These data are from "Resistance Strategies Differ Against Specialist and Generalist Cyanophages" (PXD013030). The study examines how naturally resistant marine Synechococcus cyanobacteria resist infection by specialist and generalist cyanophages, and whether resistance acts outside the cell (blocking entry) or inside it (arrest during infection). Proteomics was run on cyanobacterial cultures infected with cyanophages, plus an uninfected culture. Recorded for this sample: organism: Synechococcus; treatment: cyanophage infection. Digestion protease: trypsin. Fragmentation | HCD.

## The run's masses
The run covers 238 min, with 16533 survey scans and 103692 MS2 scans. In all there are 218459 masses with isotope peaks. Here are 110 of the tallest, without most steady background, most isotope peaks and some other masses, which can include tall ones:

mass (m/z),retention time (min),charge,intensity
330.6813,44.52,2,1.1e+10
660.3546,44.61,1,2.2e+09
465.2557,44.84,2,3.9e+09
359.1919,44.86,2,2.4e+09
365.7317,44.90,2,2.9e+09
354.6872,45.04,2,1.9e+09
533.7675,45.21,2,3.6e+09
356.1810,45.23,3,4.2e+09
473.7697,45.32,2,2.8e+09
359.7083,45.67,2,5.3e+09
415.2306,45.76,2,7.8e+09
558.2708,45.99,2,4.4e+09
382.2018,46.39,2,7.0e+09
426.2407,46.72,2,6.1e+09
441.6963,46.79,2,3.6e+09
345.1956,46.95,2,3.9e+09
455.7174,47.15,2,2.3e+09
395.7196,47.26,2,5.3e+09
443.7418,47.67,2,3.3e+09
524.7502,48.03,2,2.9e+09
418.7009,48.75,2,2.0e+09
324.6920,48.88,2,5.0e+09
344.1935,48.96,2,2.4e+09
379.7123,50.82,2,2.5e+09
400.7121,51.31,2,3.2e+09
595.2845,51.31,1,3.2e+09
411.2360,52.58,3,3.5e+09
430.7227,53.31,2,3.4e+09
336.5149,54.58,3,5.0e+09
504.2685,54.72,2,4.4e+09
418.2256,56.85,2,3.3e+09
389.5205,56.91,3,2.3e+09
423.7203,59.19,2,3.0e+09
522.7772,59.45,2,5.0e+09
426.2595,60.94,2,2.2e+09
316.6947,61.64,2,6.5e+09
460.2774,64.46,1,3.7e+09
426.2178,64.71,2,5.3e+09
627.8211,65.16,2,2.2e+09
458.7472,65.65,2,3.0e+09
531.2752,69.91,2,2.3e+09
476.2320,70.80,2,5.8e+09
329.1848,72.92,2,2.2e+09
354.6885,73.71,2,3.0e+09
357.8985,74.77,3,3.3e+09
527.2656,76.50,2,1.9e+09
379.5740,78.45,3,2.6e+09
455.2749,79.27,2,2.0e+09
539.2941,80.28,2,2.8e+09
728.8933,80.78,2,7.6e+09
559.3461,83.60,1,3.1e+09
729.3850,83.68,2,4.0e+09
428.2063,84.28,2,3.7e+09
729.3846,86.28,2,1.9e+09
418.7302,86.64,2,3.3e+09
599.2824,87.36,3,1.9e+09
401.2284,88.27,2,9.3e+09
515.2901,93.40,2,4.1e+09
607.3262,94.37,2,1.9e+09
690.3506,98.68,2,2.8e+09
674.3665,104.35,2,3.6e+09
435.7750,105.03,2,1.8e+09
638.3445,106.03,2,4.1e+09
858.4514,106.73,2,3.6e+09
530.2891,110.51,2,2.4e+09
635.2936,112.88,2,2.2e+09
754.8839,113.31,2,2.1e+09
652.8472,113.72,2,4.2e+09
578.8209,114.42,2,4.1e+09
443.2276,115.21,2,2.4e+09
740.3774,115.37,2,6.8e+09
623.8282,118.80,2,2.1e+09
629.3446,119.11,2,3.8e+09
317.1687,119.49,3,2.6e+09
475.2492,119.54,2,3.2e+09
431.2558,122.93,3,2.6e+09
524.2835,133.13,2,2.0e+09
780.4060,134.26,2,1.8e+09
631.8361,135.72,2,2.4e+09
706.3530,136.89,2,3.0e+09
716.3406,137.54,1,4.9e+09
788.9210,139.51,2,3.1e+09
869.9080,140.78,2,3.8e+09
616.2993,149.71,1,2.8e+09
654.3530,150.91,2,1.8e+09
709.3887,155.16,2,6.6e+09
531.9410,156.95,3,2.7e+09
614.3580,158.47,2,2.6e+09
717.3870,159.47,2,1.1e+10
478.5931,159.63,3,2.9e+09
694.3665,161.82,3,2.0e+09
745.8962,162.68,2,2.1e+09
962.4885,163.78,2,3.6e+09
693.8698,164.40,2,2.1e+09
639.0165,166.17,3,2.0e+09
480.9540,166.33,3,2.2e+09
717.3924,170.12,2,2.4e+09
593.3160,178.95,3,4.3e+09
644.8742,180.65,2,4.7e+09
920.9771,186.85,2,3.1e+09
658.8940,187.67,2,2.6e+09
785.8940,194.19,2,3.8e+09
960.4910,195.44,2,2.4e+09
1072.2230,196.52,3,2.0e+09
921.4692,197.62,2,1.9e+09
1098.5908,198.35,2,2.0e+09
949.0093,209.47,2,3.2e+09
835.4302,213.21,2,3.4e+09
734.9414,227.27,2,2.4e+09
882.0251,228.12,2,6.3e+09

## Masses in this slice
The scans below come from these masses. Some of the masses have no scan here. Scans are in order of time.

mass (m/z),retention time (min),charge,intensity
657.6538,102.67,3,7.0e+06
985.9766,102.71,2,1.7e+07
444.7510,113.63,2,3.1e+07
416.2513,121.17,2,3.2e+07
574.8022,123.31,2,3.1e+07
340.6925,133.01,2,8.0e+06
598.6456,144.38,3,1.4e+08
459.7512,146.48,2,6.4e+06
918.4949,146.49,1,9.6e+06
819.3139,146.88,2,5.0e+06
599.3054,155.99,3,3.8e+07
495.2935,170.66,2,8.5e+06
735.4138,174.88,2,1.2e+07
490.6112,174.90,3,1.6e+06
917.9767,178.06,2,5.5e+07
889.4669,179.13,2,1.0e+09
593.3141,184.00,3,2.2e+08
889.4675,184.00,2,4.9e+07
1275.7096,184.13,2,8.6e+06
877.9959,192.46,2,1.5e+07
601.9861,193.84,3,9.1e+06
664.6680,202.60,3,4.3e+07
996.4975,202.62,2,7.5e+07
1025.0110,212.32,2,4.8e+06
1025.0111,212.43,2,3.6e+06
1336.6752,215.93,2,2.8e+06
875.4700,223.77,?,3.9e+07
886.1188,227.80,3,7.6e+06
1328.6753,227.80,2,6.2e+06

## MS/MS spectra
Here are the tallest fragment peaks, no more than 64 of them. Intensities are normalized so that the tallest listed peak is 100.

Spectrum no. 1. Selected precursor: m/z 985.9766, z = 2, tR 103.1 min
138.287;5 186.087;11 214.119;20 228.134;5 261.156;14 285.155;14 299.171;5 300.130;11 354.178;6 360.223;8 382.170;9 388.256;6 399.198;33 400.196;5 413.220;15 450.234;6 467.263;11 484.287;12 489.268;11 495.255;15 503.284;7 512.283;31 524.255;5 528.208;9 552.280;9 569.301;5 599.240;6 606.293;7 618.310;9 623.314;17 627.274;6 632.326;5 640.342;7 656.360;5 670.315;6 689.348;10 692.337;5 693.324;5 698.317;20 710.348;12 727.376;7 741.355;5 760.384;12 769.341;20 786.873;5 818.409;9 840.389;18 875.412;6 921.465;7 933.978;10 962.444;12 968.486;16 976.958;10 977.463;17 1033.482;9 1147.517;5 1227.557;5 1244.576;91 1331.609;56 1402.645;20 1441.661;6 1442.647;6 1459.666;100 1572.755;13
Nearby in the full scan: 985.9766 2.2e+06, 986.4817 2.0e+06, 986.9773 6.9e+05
Possible peptides:
- VNANIGASPNASDAAEEVNK 98%
Interpreted peaks:
internal-NA	186.087
b2	214.119
internal-NI	228.134
y2	261.156
b3	285.155
internal-ANI	299.171
internal-NAN	300.130
y3	360.223
b4-NH3	382.170
b4	399.198
a5	484.287
y4	489.268
b5-NH3	495.255
b5	512.283
b6-NH3	552.280
b6	569.301
y5	618.310
b7-NH3	623.314
b7	640.342
y6	689.348
b8-NH3	710.348
b8	727.376
y7	760.384
y16++	786.873
y8	875.412
y9	962.444
precursor-NH3++	977.463
y10	1033.482
y11	1147.517
y12-NH3	1227.557
y12	1244.576
y13	1331.609
y14	1402.645
y15-H2O	1441.661
y15-NH3	1442.647
y15	1459.666
y16	1572.755

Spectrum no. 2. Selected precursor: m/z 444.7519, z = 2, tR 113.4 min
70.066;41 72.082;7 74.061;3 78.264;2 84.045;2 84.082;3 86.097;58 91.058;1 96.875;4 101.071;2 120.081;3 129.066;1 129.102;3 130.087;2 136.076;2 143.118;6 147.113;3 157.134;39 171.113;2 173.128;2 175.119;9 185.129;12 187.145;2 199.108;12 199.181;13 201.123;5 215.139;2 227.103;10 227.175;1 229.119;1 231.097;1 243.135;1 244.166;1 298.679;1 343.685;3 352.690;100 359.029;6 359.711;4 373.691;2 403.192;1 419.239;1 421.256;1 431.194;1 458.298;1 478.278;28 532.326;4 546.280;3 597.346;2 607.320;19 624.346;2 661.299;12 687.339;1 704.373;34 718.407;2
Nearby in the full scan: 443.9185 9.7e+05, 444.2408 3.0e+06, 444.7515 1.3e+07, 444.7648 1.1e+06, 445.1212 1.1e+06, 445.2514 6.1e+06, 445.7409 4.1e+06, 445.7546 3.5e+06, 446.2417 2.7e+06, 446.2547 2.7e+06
Possible peptides:
- ALPEGFVR 98%
Interpreted peaks:
P immonium	70.066
V immonium	72.082
E-H2O immonium	84.045
L/I immonium	86.097
F immonium	120.081
a2	157.134
y1	175.119
b2	185.129
internal-PE-CO	199.108
internal-PE	227.103
y6-H2O++	343.685
y6++	352.690
y3	421.256
internal-PEGF	431.194
y4	478.278
y5	607.320
y6	704.373

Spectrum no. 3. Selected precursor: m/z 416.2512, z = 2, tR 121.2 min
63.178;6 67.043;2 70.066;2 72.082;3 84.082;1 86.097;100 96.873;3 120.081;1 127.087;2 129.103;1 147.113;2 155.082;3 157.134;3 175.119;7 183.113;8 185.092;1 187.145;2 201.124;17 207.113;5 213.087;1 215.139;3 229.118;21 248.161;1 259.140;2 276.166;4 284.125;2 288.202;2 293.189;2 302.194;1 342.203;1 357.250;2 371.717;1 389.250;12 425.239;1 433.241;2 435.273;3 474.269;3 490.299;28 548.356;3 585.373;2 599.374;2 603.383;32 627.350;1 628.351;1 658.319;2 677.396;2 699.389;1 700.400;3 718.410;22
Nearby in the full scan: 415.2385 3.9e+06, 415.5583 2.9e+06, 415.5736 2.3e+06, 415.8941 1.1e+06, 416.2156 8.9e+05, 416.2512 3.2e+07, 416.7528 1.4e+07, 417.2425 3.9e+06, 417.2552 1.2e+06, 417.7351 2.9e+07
Possible peptides:
- LDLTLTR 99%
Interpreted peaks:
L/I immonium	86.097
y1	175.119
internal-LT-CO	187.145
a2	201.124
internal-LT	215.139
b2	229.118
y2-NH3	259.140
y2	276.166
y5-H2O++	293.189
y5++	302.194
b3	342.203
y3	389.250
b4-H2O	425.239
y4	490.299
y5-H2O	585.373
y5	603.383
y6-H2O	700.400
y6	718.410

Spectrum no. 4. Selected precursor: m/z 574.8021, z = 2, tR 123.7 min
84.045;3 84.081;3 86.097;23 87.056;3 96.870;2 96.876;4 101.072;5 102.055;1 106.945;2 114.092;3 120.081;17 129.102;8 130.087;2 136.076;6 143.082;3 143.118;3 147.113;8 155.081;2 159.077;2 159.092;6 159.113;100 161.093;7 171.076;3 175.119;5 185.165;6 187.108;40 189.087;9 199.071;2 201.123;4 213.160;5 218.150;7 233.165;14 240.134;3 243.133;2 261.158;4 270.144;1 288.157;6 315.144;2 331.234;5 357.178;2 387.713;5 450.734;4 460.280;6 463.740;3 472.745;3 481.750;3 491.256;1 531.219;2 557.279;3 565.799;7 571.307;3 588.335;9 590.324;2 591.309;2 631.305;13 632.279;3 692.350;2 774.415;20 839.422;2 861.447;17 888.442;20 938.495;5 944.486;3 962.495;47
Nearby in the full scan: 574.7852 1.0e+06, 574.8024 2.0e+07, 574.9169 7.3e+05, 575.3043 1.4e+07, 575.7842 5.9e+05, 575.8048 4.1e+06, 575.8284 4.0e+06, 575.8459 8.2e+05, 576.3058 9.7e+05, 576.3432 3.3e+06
Possible peptides:
- SVTSWQEIAK 99%
Interpreted peaks:
E-H2O immonium	84.045
K-NH3 immonium	84.081
L/I immonium	86.097
Q immonium	101.072
E immonium	102.055
y1-H2O	129.102
y1-NH3	130.087
y1	147.113
W immonium	159.092
a2	159.113
internal-TS-CO	161.093
internal-TS-H2O	171.076
b2	187.108
internal-TS	189.087
y2-NH3	201.123
y2	218.150
internal-EI	243.133
b3-H2O	270.144
b3	288.157
internal-WQ	315.144
y3	331.234
b4-H2O	357.178
y6++	387.713
y4	460.280
y8-H2O++	472.745
y8++	481.750
internal-SWQE	531.219
precursor-H2O++	565.799
y5-NH3	571.307
y5	588.335
y6	774.415
y7	861.447
y8-H2O	944.486
y8	962.495

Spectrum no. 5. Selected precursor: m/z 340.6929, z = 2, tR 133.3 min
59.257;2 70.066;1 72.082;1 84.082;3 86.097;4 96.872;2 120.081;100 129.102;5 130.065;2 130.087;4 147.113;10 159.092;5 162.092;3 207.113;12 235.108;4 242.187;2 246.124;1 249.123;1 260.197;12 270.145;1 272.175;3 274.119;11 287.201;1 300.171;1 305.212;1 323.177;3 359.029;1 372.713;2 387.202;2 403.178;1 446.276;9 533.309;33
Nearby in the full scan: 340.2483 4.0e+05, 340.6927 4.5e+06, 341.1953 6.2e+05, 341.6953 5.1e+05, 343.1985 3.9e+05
Possible peptides: unassigned

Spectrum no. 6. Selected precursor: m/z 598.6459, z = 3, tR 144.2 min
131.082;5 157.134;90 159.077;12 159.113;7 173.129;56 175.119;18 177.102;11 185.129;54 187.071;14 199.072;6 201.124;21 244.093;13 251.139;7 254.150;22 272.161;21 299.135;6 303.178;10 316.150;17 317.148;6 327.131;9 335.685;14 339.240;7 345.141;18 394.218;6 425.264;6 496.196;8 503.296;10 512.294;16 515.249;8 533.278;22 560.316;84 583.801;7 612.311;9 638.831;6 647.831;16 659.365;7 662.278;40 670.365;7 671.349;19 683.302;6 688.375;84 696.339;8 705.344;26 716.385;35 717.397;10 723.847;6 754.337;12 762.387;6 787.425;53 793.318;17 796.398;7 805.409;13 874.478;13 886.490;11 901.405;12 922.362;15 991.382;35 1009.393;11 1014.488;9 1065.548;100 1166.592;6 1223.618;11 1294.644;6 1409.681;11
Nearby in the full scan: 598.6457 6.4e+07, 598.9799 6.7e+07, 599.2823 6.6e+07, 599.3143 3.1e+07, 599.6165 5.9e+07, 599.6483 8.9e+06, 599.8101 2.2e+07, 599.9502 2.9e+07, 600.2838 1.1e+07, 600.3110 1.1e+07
Possible peptides: unknown

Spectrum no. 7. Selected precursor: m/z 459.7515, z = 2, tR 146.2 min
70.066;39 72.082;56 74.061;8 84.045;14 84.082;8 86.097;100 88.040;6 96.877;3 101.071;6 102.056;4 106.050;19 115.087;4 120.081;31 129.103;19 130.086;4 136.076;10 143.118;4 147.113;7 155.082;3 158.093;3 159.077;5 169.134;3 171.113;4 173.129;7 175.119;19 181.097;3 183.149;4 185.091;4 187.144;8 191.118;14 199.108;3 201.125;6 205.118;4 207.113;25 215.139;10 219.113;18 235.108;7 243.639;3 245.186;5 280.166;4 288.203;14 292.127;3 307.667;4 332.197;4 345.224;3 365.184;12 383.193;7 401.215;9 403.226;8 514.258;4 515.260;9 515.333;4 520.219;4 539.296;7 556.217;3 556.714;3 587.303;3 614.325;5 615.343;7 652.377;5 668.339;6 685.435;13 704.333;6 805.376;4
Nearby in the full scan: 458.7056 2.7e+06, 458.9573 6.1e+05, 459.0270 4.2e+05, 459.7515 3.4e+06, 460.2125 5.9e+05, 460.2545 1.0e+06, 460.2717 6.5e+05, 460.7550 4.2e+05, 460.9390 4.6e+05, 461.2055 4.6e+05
Possible peptides:
- AFLPSPTVS 98%
Interpreted peaks:
P immonium	70.066
V immonium	72.082
T immonium	74.061
L/I immonium	86.097
y1-H2O	88.040
y1	106.050
F immonium	120.081
internal-PT-CO	171.113
internal-TV-CO	173.129
internal-PT-H2O	181.097
internal-PS	185.091
a2	191.118
internal-PT	199.108
internal-TV	201.125
y2	205.118
b2	219.113
b3	332.197
internal-PSPT	383.193
y6	587.303

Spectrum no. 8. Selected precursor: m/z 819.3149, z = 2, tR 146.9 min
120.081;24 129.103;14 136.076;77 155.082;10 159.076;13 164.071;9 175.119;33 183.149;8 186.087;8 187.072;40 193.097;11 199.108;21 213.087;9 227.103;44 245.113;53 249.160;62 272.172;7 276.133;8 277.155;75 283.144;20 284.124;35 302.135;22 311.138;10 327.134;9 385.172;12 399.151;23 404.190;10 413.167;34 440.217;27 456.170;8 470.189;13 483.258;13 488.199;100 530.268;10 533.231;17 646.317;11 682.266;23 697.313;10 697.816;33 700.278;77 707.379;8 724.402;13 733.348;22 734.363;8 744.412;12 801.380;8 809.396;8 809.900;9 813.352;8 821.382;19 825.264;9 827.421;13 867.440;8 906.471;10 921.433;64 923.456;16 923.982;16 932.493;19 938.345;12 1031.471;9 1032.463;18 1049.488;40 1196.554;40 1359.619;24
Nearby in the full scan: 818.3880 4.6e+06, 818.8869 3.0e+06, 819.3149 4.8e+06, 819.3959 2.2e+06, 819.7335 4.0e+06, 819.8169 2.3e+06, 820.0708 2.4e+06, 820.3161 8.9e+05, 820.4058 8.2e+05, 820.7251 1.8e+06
Possible peptides:
- DGFNC(cam)C(cam)ALPDADGPE 90%
Interpreted peaks:
F immonium	120.081
y2-H2O	227.103
y2	245.113
y3-H2O	284.124
y3	302.135
y4-H2O	399.151
internal-PDADG	456.170
y5-H2O	470.189
y5	488.199
y7-H2O	682.266
y7	700.278
b7	825.264
b8	938.345
Likely also present: LYYFQTSSIENDR (2+, m/z 818.39): y1 175.119, b2 277.155, y3 404.190, b3 440.217, y4 533.231, y5 646.317, y6 733.348, y9 1049.488, y10 1196.554, y11 1359.619

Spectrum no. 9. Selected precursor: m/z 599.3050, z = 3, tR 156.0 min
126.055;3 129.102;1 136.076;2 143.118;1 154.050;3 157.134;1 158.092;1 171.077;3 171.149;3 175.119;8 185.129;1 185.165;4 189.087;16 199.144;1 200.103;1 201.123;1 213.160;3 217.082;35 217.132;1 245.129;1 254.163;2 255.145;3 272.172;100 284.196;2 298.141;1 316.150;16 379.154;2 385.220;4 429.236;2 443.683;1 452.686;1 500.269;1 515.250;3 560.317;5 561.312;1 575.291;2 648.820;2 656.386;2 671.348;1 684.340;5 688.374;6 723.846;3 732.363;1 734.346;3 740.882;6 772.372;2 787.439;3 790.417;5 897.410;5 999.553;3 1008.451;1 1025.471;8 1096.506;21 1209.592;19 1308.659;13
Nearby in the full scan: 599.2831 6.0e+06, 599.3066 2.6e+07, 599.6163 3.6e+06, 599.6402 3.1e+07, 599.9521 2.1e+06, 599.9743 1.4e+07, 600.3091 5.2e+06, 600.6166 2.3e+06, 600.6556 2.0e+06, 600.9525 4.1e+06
Possible peptides:
- SEVLAQYYADLRDPR 99%
Interpreted peaks:
Y immonium	136.076
internal-LA-CO	157.134
y1-NH3	158.092
y1	175.119
internal-LA	185.129
internal-VL-CO	185.165
a2	189.087
internal-AQ	200.103
internal-VL	213.160
b2	217.082
y2-H2O	254.163
y2-NH3	255.145
y2	272.172
internal-VLA	284.196
b3-H2O	298.141
b3	316.150
internal-DLR	385.220
b4	429.236
b5	500.269
y10++	648.820
y5	656.386
y11++	684.340
y12-NH3++	732.363
y12++	740.882
y13++	790.417

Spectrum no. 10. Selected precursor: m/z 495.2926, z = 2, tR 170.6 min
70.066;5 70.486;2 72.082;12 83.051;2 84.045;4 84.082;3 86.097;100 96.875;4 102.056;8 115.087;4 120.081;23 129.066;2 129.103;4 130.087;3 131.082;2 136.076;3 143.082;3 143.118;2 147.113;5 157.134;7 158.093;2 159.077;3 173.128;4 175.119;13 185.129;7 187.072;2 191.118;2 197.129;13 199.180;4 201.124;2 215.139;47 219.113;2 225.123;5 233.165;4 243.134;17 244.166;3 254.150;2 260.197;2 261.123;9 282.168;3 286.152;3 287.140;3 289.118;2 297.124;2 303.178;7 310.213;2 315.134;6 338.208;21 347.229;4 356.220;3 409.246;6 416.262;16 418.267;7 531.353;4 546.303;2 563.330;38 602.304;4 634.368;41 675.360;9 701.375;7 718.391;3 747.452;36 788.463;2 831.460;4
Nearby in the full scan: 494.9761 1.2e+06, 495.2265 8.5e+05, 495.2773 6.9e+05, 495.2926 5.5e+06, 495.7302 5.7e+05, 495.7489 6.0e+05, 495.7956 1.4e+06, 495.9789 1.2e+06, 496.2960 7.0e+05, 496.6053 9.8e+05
Possible peptides:
- EILAFLQR 99%
Interpreted peaks:
E-H2O immonium	84.045
L/I immonium	86.097
a1	102.056
F immonium	120.081
internal-LA-CO	157.134
y1-NH3	158.093
y1	175.119
internal-LA	185.129
internal-AF-CO	191.118
a2	215.139
internal-AF	219.113
b2-H2O	225.123
b2	243.134
y4++	282.168
y2-NH3	286.152
y2	303.178
b3-H2O	338.208
b3	356.220
b4-H2O	409.246
y3	416.262
y4-NH3	546.303
y4	563.330
y5	634.368
y6	747.452

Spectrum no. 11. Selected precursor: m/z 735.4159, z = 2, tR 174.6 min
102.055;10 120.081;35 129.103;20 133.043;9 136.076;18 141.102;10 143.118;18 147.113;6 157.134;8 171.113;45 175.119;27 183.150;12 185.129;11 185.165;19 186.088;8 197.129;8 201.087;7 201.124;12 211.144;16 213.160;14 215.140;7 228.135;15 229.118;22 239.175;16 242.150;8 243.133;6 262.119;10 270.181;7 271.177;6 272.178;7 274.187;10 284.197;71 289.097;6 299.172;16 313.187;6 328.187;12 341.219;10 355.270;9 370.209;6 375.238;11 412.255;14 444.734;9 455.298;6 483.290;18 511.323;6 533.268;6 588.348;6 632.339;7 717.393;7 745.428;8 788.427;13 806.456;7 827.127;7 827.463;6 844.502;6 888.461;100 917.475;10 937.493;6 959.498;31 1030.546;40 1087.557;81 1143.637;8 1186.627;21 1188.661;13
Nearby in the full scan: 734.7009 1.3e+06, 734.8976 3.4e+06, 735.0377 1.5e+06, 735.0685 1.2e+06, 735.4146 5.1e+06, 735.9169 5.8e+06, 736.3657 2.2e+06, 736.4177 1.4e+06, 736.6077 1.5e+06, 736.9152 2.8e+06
Possible peptides:
- VALVGAAPAVMDSLR 99%
Interpreted peaks:
a2	143.118
internal-AL-CO	157.134
b2	171.113
y1	175.119
internal-AL	185.129
internal-LV-CO	185.165
internal-SL	201.124
internal-LV	213.160
internal-VGA	228.135
internal-LVG	270.181
y2-NH3	271.177
b3	284.197
internal-VGAA	299.172
internal-ALVG	341.219
y3	375.238
y8++	444.734
b6	511.323
y8	888.461
y9	959.498
y11	1087.557
y12	1186.627

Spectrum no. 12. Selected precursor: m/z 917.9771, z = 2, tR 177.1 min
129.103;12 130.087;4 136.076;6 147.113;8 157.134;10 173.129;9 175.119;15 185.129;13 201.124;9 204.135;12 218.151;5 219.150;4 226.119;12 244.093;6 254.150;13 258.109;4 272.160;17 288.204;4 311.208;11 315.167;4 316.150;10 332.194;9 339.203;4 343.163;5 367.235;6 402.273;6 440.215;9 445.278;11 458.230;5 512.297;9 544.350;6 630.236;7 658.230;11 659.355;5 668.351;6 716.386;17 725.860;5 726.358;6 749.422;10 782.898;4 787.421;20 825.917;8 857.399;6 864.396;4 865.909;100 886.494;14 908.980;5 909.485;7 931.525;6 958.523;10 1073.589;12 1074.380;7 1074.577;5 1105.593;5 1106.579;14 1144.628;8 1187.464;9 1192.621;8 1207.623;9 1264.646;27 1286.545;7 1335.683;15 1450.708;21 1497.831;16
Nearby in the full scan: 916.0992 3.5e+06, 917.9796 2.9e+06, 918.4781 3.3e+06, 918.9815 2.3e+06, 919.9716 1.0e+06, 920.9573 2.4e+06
Possible peptides: unknown

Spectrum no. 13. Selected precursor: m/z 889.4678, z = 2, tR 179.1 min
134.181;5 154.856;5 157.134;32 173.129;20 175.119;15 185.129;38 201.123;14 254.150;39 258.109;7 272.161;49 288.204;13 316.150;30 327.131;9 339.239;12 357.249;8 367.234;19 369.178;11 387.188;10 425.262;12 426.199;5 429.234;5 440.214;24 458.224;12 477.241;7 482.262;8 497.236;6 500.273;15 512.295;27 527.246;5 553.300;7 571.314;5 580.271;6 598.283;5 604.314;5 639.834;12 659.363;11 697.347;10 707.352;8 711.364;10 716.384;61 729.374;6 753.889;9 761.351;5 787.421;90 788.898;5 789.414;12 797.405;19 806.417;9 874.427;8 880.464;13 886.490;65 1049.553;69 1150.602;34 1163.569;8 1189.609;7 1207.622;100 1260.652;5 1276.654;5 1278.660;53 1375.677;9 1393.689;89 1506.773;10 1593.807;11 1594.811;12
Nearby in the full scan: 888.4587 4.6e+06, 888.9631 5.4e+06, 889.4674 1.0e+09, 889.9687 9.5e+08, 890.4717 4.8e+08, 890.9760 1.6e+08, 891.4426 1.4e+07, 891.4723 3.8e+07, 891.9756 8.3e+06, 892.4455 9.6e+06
Possible peptides:
- ALSIDAGTYVAGFSHLR 99%
Interpreted peaks:
a2	157.134
internal-LS-CO	173.129
y1	175.119
b2	185.129
internal-LS	201.123
b3-H2O	254.150
b3	272.161
y2	288.204
internal-SID	316.150
b4-H2O	367.234
internal-SIDA	387.188
y3	425.262
internal-LSID	429.234
b5-H2O	482.262
b5	500.273
y4	512.295
b6-H2O	553.300
b6	571.314
y11++	604.314
y12++	639.834
y5	659.363
y13++	697.347
b8-H2O	711.364
y6	716.384
b8	729.374
y14++	753.889
y7	787.421
y15-NH3++	788.898
y15++	797.405
b9-H2O	874.427
precursor-H2O++	880.464
y8	886.490
y9	1049.553
y10	1150.602
y11-H2O	1189.609
y11	1207.622
y12-H2O	1260.652
y12	1278.660
y13-H2O	1375.677
y13	1393.689
y14	1506.773
y15	1593.807
y15 isotope	1594.811

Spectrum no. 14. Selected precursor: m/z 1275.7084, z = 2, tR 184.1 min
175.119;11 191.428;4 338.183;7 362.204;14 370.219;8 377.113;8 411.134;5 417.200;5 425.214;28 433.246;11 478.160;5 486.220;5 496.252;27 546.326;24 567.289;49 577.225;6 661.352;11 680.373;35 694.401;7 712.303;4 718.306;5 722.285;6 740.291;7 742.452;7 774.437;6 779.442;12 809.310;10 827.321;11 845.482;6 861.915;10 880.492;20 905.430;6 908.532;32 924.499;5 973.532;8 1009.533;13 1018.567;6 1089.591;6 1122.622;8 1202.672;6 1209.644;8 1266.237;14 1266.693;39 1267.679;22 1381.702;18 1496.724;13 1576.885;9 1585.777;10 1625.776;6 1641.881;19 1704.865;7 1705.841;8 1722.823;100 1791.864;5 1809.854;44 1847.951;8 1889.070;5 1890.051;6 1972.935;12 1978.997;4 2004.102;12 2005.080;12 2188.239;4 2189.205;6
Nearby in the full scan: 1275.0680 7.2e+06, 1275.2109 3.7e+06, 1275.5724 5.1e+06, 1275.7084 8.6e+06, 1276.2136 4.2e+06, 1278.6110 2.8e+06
Possible peptides:
- VRNPGAVTLPQGSSLVQAIDLAGGTK at M+1 90%
Interpreted peaks:
y4	362.204
b3	370.219
y5	433.246
y6	546.326
y7	661.352
y14++	680.373
b7	694.401
y8	774.437
y9	845.482
b9	908.532
y10	973.532
precursor-NH3++	1266.693
b16	1576.885
y17	1641.881
b19	1889.070
b20	2004.102

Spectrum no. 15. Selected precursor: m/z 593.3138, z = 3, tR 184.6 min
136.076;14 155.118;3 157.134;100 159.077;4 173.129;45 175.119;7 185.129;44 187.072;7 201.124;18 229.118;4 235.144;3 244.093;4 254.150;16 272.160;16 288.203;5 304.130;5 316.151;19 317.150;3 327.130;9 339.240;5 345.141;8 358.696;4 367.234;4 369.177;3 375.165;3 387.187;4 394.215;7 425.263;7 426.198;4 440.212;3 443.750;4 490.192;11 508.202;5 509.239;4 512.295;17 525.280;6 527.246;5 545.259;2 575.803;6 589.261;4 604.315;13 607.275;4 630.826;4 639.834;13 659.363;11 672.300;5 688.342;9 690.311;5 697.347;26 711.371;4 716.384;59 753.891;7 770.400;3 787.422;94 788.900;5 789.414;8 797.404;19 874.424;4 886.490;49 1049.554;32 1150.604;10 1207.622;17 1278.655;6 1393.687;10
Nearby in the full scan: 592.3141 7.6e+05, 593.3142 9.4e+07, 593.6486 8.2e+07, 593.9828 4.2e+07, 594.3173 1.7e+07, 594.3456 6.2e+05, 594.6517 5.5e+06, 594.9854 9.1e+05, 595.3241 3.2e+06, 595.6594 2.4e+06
Same neutral mass as scan 13, in a different charge state, but 5 min later. Recurring here: that scan's y11, y11++, y12, y12++, y13, y13++, y14++ and y15++.
Possible peptides:
- ALSIDAGTYVAGFSHLR 99%
Interpreted peaks:
Y immonium	136.076
a2	157.134
internal-GT	159.077
internal-LS-CO	173.129
y1	175.119
b2	185.129
internal-DA	187.072
internal-LS	201.124
internal-ID	229.118
internal-DAG	244.093
b3-H2O	254.150
b3	272.160
y2	288.203
internal-SID	316.151
internal-DAGT	345.141
y6++	358.696
b4-H2O	367.234
internal-SIDA	387.187
y7++	394.215
y3	425.263
y8++	443.750
y4	512.295
y9++	525.280
y10++	575.803
y11++	604.315
y12-H2O++	630.826
y12++	639.834
y5	659.363
y13-H2O++	688.342
y13++	697.347
b8-H2O	711.371
y6	716.384
y14++	753.891
y7-NH3	770.400
y7	787.422
y15++	797.404
b9-H2O	874.424
y8	886.490
y9	1049.554
y10	1150.604
y11	1207.622
y12	1278.655
y13	1393.687

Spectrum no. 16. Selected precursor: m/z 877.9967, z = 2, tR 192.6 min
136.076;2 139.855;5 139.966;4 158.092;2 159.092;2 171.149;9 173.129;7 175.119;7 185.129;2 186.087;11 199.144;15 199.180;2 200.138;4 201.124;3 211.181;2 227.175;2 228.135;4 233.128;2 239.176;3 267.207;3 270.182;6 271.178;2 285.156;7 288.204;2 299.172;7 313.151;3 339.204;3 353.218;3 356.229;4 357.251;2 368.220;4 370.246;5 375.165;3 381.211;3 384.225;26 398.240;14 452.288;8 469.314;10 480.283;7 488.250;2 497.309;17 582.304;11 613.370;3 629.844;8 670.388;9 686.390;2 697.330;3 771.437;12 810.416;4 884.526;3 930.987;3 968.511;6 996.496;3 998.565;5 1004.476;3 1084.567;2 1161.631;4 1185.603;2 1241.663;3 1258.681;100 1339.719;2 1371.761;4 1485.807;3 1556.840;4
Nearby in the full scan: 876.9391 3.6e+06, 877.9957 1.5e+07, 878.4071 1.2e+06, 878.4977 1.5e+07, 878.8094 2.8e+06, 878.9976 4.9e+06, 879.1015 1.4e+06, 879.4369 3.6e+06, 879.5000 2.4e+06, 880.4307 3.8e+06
Possible peptides:
- VVANIPYNITGPLLDR 98%
Interpreted peaks:
Y immonium	136.076
y1-NH3	158.092
a2	171.149
y1	175.119
internal-AN	186.087
b2	199.144
internal-LL-CO	199.180
internal-NI-CO	200.138
internal-LL	227.175
internal-NI	228.135
b3	270.182
internal-VAN	285.156
internal-ANI	299.172
a4	356.229
internal-PYN	375.165
b4	384.225
internal-VANI	398.240
a5	469.314
b5-NH3	480.283
internal-NIPY	488.250
b5	497.309
y5	613.370
y11++	629.844
y6	670.388
y12++	686.390
y7	771.437
y8	884.526
y9	998.565
y10	1161.631
y11-NH3	1241.663
y11	1258.681
y12	1371.761
y13	1485.807
y14	1556.840

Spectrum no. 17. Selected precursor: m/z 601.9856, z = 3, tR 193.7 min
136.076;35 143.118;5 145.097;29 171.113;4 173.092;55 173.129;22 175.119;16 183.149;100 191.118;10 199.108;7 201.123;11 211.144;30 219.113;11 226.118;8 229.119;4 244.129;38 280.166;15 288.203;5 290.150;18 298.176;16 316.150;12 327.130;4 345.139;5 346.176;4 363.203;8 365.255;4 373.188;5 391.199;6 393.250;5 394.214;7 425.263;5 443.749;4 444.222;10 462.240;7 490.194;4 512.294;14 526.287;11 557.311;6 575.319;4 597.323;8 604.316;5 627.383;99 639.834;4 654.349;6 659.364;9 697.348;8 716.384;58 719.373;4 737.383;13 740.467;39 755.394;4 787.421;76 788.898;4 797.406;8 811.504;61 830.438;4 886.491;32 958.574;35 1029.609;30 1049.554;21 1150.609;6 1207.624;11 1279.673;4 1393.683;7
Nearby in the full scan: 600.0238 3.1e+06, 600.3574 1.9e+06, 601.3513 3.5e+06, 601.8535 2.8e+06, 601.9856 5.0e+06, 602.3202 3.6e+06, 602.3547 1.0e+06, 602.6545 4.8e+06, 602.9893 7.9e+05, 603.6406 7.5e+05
Relative to scan 13, the neutral mass is about 26.01 Da heavier. Recurring here: scan 13's y9, y10, y11, y11++, y12++, y13, y13++ and y15++. Shifted by that mass: scan 13's b2 to 211.144, b3 to 298.176, b5 to 526.287, b6 to 597.323, b8 to 755.394.
Possible peptides:
- (+26)-ALSIDAGTYVAGFSHLR 85%
Interpreted peaks:
Y immonium	136.076
internal-VA-CO	143.118
internal-VA	171.113
internal-LS-CO	173.129
y1	175.119
a2	183.149
internal-LS	201.123
b2	211.144
internal-ID	229.119
b3-H2O	280.166
y2	288.203
b3	298.176
internal-SID	316.150
internal-DAGT	345.139
internal-YVAG	391.199
b4-H2O	393.250
y7++	394.214
y3	425.263
y8++	443.749
y4	512.294
b5	526.287
b6	597.323
y11++	604.316
y12++	639.834
b7	654.349
y5	659.364
y13++	697.348
y6	716.384
b8-H2O	737.383
b8	755.394
y7	787.421
y15-NH3++	788.898
y15++	797.406
y8	886.491
y9	1049.554
y10	1150.609
y11	1207.624
y13	1393.683

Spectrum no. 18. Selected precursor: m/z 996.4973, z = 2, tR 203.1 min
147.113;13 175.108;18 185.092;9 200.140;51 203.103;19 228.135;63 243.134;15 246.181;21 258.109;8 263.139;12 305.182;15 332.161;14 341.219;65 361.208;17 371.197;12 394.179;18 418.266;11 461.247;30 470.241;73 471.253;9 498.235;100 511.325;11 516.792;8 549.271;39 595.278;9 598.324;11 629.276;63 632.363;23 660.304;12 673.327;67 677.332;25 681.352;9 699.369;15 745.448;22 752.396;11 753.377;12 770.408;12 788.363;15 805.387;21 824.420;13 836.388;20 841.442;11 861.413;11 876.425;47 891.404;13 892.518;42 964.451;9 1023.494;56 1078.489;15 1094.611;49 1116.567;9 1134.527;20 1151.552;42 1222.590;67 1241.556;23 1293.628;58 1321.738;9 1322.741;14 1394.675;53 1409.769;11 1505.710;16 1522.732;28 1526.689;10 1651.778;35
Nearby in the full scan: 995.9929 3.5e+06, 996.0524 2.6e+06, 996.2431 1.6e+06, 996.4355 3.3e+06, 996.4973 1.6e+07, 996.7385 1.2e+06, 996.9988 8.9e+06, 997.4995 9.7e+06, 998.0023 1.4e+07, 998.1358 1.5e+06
Possible peptides:
- NLLEQTAAQFAQQGMDVK 99%
Interpreted peaks:
y1	147.113
a2	200.140
b2	228.135
internal-LE	243.134
y2	246.181
internal-EQ	258.109
b3	341.219
y3	361.208
y5	549.271
b5	598.324
y6-NH3	660.304
y6	677.332
b6-H2O	681.352
b6	699.369
b7-H2O	752.396
b7-NH3	753.377
b7	770.408
y7-NH3	788.363
y7	805.387
b8-NH3	824.420
b8	841.442
y8	876.425
y9	1023.494
b10	1116.567
y10-NH3	1134.527
y10	1151.552
y11	1222.590
y12	1293.628
y13	1394.675
y14-NH3	1505.710
y14	1522.732
y15	1651.778

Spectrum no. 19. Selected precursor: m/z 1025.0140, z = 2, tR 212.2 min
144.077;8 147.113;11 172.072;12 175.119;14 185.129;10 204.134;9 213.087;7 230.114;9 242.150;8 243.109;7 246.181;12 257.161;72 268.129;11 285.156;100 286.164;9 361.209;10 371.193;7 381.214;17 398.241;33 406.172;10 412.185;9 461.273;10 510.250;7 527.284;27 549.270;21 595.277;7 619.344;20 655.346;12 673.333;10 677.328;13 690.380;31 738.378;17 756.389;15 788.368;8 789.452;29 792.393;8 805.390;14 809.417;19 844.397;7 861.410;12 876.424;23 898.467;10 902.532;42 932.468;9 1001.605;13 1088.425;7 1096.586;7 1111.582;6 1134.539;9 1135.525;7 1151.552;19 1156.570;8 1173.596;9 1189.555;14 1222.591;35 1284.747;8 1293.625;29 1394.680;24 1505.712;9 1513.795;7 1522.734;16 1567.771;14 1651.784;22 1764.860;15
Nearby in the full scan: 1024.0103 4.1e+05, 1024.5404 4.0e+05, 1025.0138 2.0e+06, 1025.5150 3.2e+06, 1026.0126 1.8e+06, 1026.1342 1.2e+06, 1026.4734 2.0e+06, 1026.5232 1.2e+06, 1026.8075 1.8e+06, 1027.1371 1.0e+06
Against scan 18, this peptide measures about 57.03 Da heavier. Recurring here: scan 18's y7, y8, y10, y11, y12, y13, y14 and y15. Moved by the same mass: that scan's b3 to 398.241, b5 to 655.346, b6 to 756.389, b8 to 898.467, b10 to 1173.596.
Possible peptides:
- (cam)-NLLEQTAAQFAQQGMDVK 75%
Interpreted peaks:
a1	144.077
y1	147.113
b1	172.072
internal-QT	230.114
y2	246.181
a2	257.161
b2-NH3	268.129
b2	285.156
y3	361.209
internal-LEQ	371.193
b3-NH3	381.214
b3	398.241
b4	527.284
y5	549.270
b5	655.346
y6	677.328
b6-H2O	738.378
b6	756.389
y7-NH3	788.368
y7	805.390
b7-H2O	809.417
y8	876.424
b8	898.467
y10	1151.552
b10-NH3	1156.570
b10	1173.596
y11	1222.591
y12	1293.625
y13	1394.680
y14-NH3	1505.712
y14	1522.734
y15	1651.784
y16	1764.860

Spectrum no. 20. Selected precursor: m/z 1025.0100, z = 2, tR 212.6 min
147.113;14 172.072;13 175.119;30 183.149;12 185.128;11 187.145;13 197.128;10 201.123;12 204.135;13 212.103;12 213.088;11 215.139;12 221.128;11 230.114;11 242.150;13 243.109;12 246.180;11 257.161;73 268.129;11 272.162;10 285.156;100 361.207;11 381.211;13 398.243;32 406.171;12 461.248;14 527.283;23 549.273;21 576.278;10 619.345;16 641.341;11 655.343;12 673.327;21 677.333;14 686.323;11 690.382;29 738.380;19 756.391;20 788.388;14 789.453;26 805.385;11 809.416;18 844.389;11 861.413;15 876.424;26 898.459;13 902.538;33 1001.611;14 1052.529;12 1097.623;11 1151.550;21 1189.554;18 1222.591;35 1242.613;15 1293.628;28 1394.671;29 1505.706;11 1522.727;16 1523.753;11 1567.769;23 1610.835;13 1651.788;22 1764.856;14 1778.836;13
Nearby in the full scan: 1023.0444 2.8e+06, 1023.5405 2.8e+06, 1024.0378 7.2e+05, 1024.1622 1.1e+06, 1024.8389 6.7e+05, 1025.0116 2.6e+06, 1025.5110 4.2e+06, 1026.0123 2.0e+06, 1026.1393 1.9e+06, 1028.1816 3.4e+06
Compared with scan 18, this peptide measures about 57.03 Da heavier. Recurring here: scan 18's y7, y8, y10, y11, y12, y13, y14 and y15. Shifted by that mass: that scan's b2 to 285.156, b3 to 398.243, b5 to 655.343, b6 to 756.391, b8 to 898.459.
Possible peptides:
- (cam)-NLLEQTAAQFAQQGMDVK 85%
Interpreted peaks:
y1	147.113
b1	172.072
internal-QT-H2O	212.103
internal-QT	230.114
y2	246.180
a2	257.161
b2-NH3	268.129
b2	285.156
y3	361.207
b3-NH3	381.211
b3	398.243
b4	527.283
y5	549.273
y10++	576.278
b5	655.343
y6	677.333
b6-H2O	738.380
b6	756.391
y7	805.385
b7-H2O	809.416
y8	876.424
b8	898.459
y10	1151.550
y11	1222.591
y12	1293.628
y13	1394.671
y14-NH3	1505.706
y14	1522.727
y15	1651.788
y16	1764.856

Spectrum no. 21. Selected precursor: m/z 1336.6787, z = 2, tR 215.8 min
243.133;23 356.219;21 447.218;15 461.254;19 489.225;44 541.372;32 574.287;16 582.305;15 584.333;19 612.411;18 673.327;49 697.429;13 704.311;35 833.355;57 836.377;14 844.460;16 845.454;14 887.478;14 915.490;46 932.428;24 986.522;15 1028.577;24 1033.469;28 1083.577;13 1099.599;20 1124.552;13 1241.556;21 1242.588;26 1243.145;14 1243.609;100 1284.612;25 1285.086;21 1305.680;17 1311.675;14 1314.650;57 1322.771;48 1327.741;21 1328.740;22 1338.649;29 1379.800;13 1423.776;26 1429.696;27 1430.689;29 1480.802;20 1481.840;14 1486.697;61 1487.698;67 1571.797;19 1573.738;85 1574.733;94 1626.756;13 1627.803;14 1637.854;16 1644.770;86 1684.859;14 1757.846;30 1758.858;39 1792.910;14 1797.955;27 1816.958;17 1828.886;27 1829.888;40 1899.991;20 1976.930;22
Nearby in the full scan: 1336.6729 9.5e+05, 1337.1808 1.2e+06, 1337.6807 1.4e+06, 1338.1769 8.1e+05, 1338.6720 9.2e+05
Possible peptides:
- LELVELM(ox)ALASGDAPLTVESQGPC(cam)R 90%
Interpreted peaks:
b2	243.133
b3	356.219
y4	489.225
b5	584.333
y6	704.311
y7	833.355
b7	844.460
b8	915.490
y8	932.428
b9	1028.577
y9	1033.469
b10	1099.599
y11	1243.609
y12	1314.650
y13	1429.696
y13 isotope	1430.689
y14	1486.697
y14 isotope	1487.698
y15	1573.738
y15 isotope	1574.733
y16-H2O	1626.756
y16	1644.770
y17	1757.846
y17 isotope	1758.858
y18	1828.886
y18 isotope	1829.888

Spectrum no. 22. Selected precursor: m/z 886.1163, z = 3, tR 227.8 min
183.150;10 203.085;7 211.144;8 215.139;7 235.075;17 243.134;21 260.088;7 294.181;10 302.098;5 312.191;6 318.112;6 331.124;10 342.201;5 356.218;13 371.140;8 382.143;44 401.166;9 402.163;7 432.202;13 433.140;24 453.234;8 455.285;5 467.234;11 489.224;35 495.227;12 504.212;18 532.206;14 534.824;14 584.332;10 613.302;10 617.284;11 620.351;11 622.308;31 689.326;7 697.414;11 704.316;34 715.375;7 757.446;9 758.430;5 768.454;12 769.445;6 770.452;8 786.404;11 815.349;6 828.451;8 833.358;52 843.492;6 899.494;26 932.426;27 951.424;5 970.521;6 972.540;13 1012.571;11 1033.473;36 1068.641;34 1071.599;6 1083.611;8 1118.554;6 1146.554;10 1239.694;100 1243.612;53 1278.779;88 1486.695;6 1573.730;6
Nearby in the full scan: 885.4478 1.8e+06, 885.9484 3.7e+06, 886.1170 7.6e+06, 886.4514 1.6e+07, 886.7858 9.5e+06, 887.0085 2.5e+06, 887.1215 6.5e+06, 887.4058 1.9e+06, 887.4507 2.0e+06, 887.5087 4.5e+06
Against scan 21, the neutral mass is about 16.02 Da lighter. Recurring here: scan 21's y4, y6, y7, y8, y9, y11, y14 and y15. Shifted by that mass: scan 21's b7 to 828.451, b8 to 899.494, b9 to 1012.571.
Possible peptides:
- LELVELMALASGDAPLTVESQGPC(cam)R 99%
Interpreted peaks:
internal-PL-CO	183.150
internal-PL	211.144
a2	215.139
b2	243.134
internal-SGD	260.088
internal-PLT-H2O	294.181
internal-PLT	312.191
internal-ASGD	331.124
internal-ELV	342.201
b3	356.218
internal-ESQG	402.163
y3	432.202
b4	455.285
y4	489.224
b5	584.332
y11-H2O++	613.302
y5	617.284
y11++	622.308
b6	697.414
y6	704.316
y7-H2O	815.349
b7	828.451
y7	833.358
b8	899.494
y8	932.426
b9	1012.571
y9	1033.473
b10	1083.611
y10	1146.554
y11	1243.612
y14	1486.695
y15	1573.730
Likely also present: MADDVPAVEALLEELR (2+, m/z 885.95): b2 203.085, b3 318.112, b4 433.140, b5 532.206, y7 843.492, y8 972.540, y9 1071.599, y11 1239.694

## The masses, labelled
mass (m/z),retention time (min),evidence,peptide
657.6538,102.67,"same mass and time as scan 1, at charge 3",VNANIGASPNASDAAEEVNK
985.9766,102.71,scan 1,VNANIGASPNASDAAEEVNK
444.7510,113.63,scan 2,ALPEGFVR
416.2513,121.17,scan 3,LDLTLTR
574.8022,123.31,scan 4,SVTSWQEIAK
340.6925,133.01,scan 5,unknown
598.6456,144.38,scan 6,unknown
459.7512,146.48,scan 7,AFLPSPTVS
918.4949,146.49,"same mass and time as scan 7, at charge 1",AFLPSPTVS
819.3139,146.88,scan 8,DGFNC(cam)C(cam)ALPDADGPE
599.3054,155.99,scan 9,SEVLAQYYADLRDPR
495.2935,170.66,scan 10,EILAFLQR
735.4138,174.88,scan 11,VALVGAAPAVMDSLR
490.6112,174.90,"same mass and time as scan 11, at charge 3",VALVGAAPAVMDSLR
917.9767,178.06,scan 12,unknown
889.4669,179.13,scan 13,ALSIDAGTYVAGFSHLR
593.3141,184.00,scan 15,ALSIDAGTYVAGFSHLR
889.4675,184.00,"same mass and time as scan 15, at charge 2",ALSIDAGTYVAGFSHLR
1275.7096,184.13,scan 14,VRNPGAVTLPQGSSLVQAIDLAGGTK at M+1
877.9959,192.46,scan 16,VVANIPYNITGPLLDR
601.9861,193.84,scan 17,(+26)-ALSIDAGTYVAGFSHLR
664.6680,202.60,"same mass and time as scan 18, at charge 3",NLLEQTAAQFAQQGMDVK
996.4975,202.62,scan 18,NLLEQTAAQFAQQGMDVK
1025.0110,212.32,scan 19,(cam)-NLLEQTAAQFAQQGMDVK (uncertain)
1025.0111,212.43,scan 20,(cam)-NLLEQTAAQFAQQGMDVK
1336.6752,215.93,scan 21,LELVELM(ox)ALASGDAPLTVESQGPC(cam)R
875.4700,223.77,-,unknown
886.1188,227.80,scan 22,LELVELMALASGDAPLTVESQGPC(cam)R
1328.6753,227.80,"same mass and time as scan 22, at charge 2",LELVELMALASGDAPLTVESQGPC(cam)R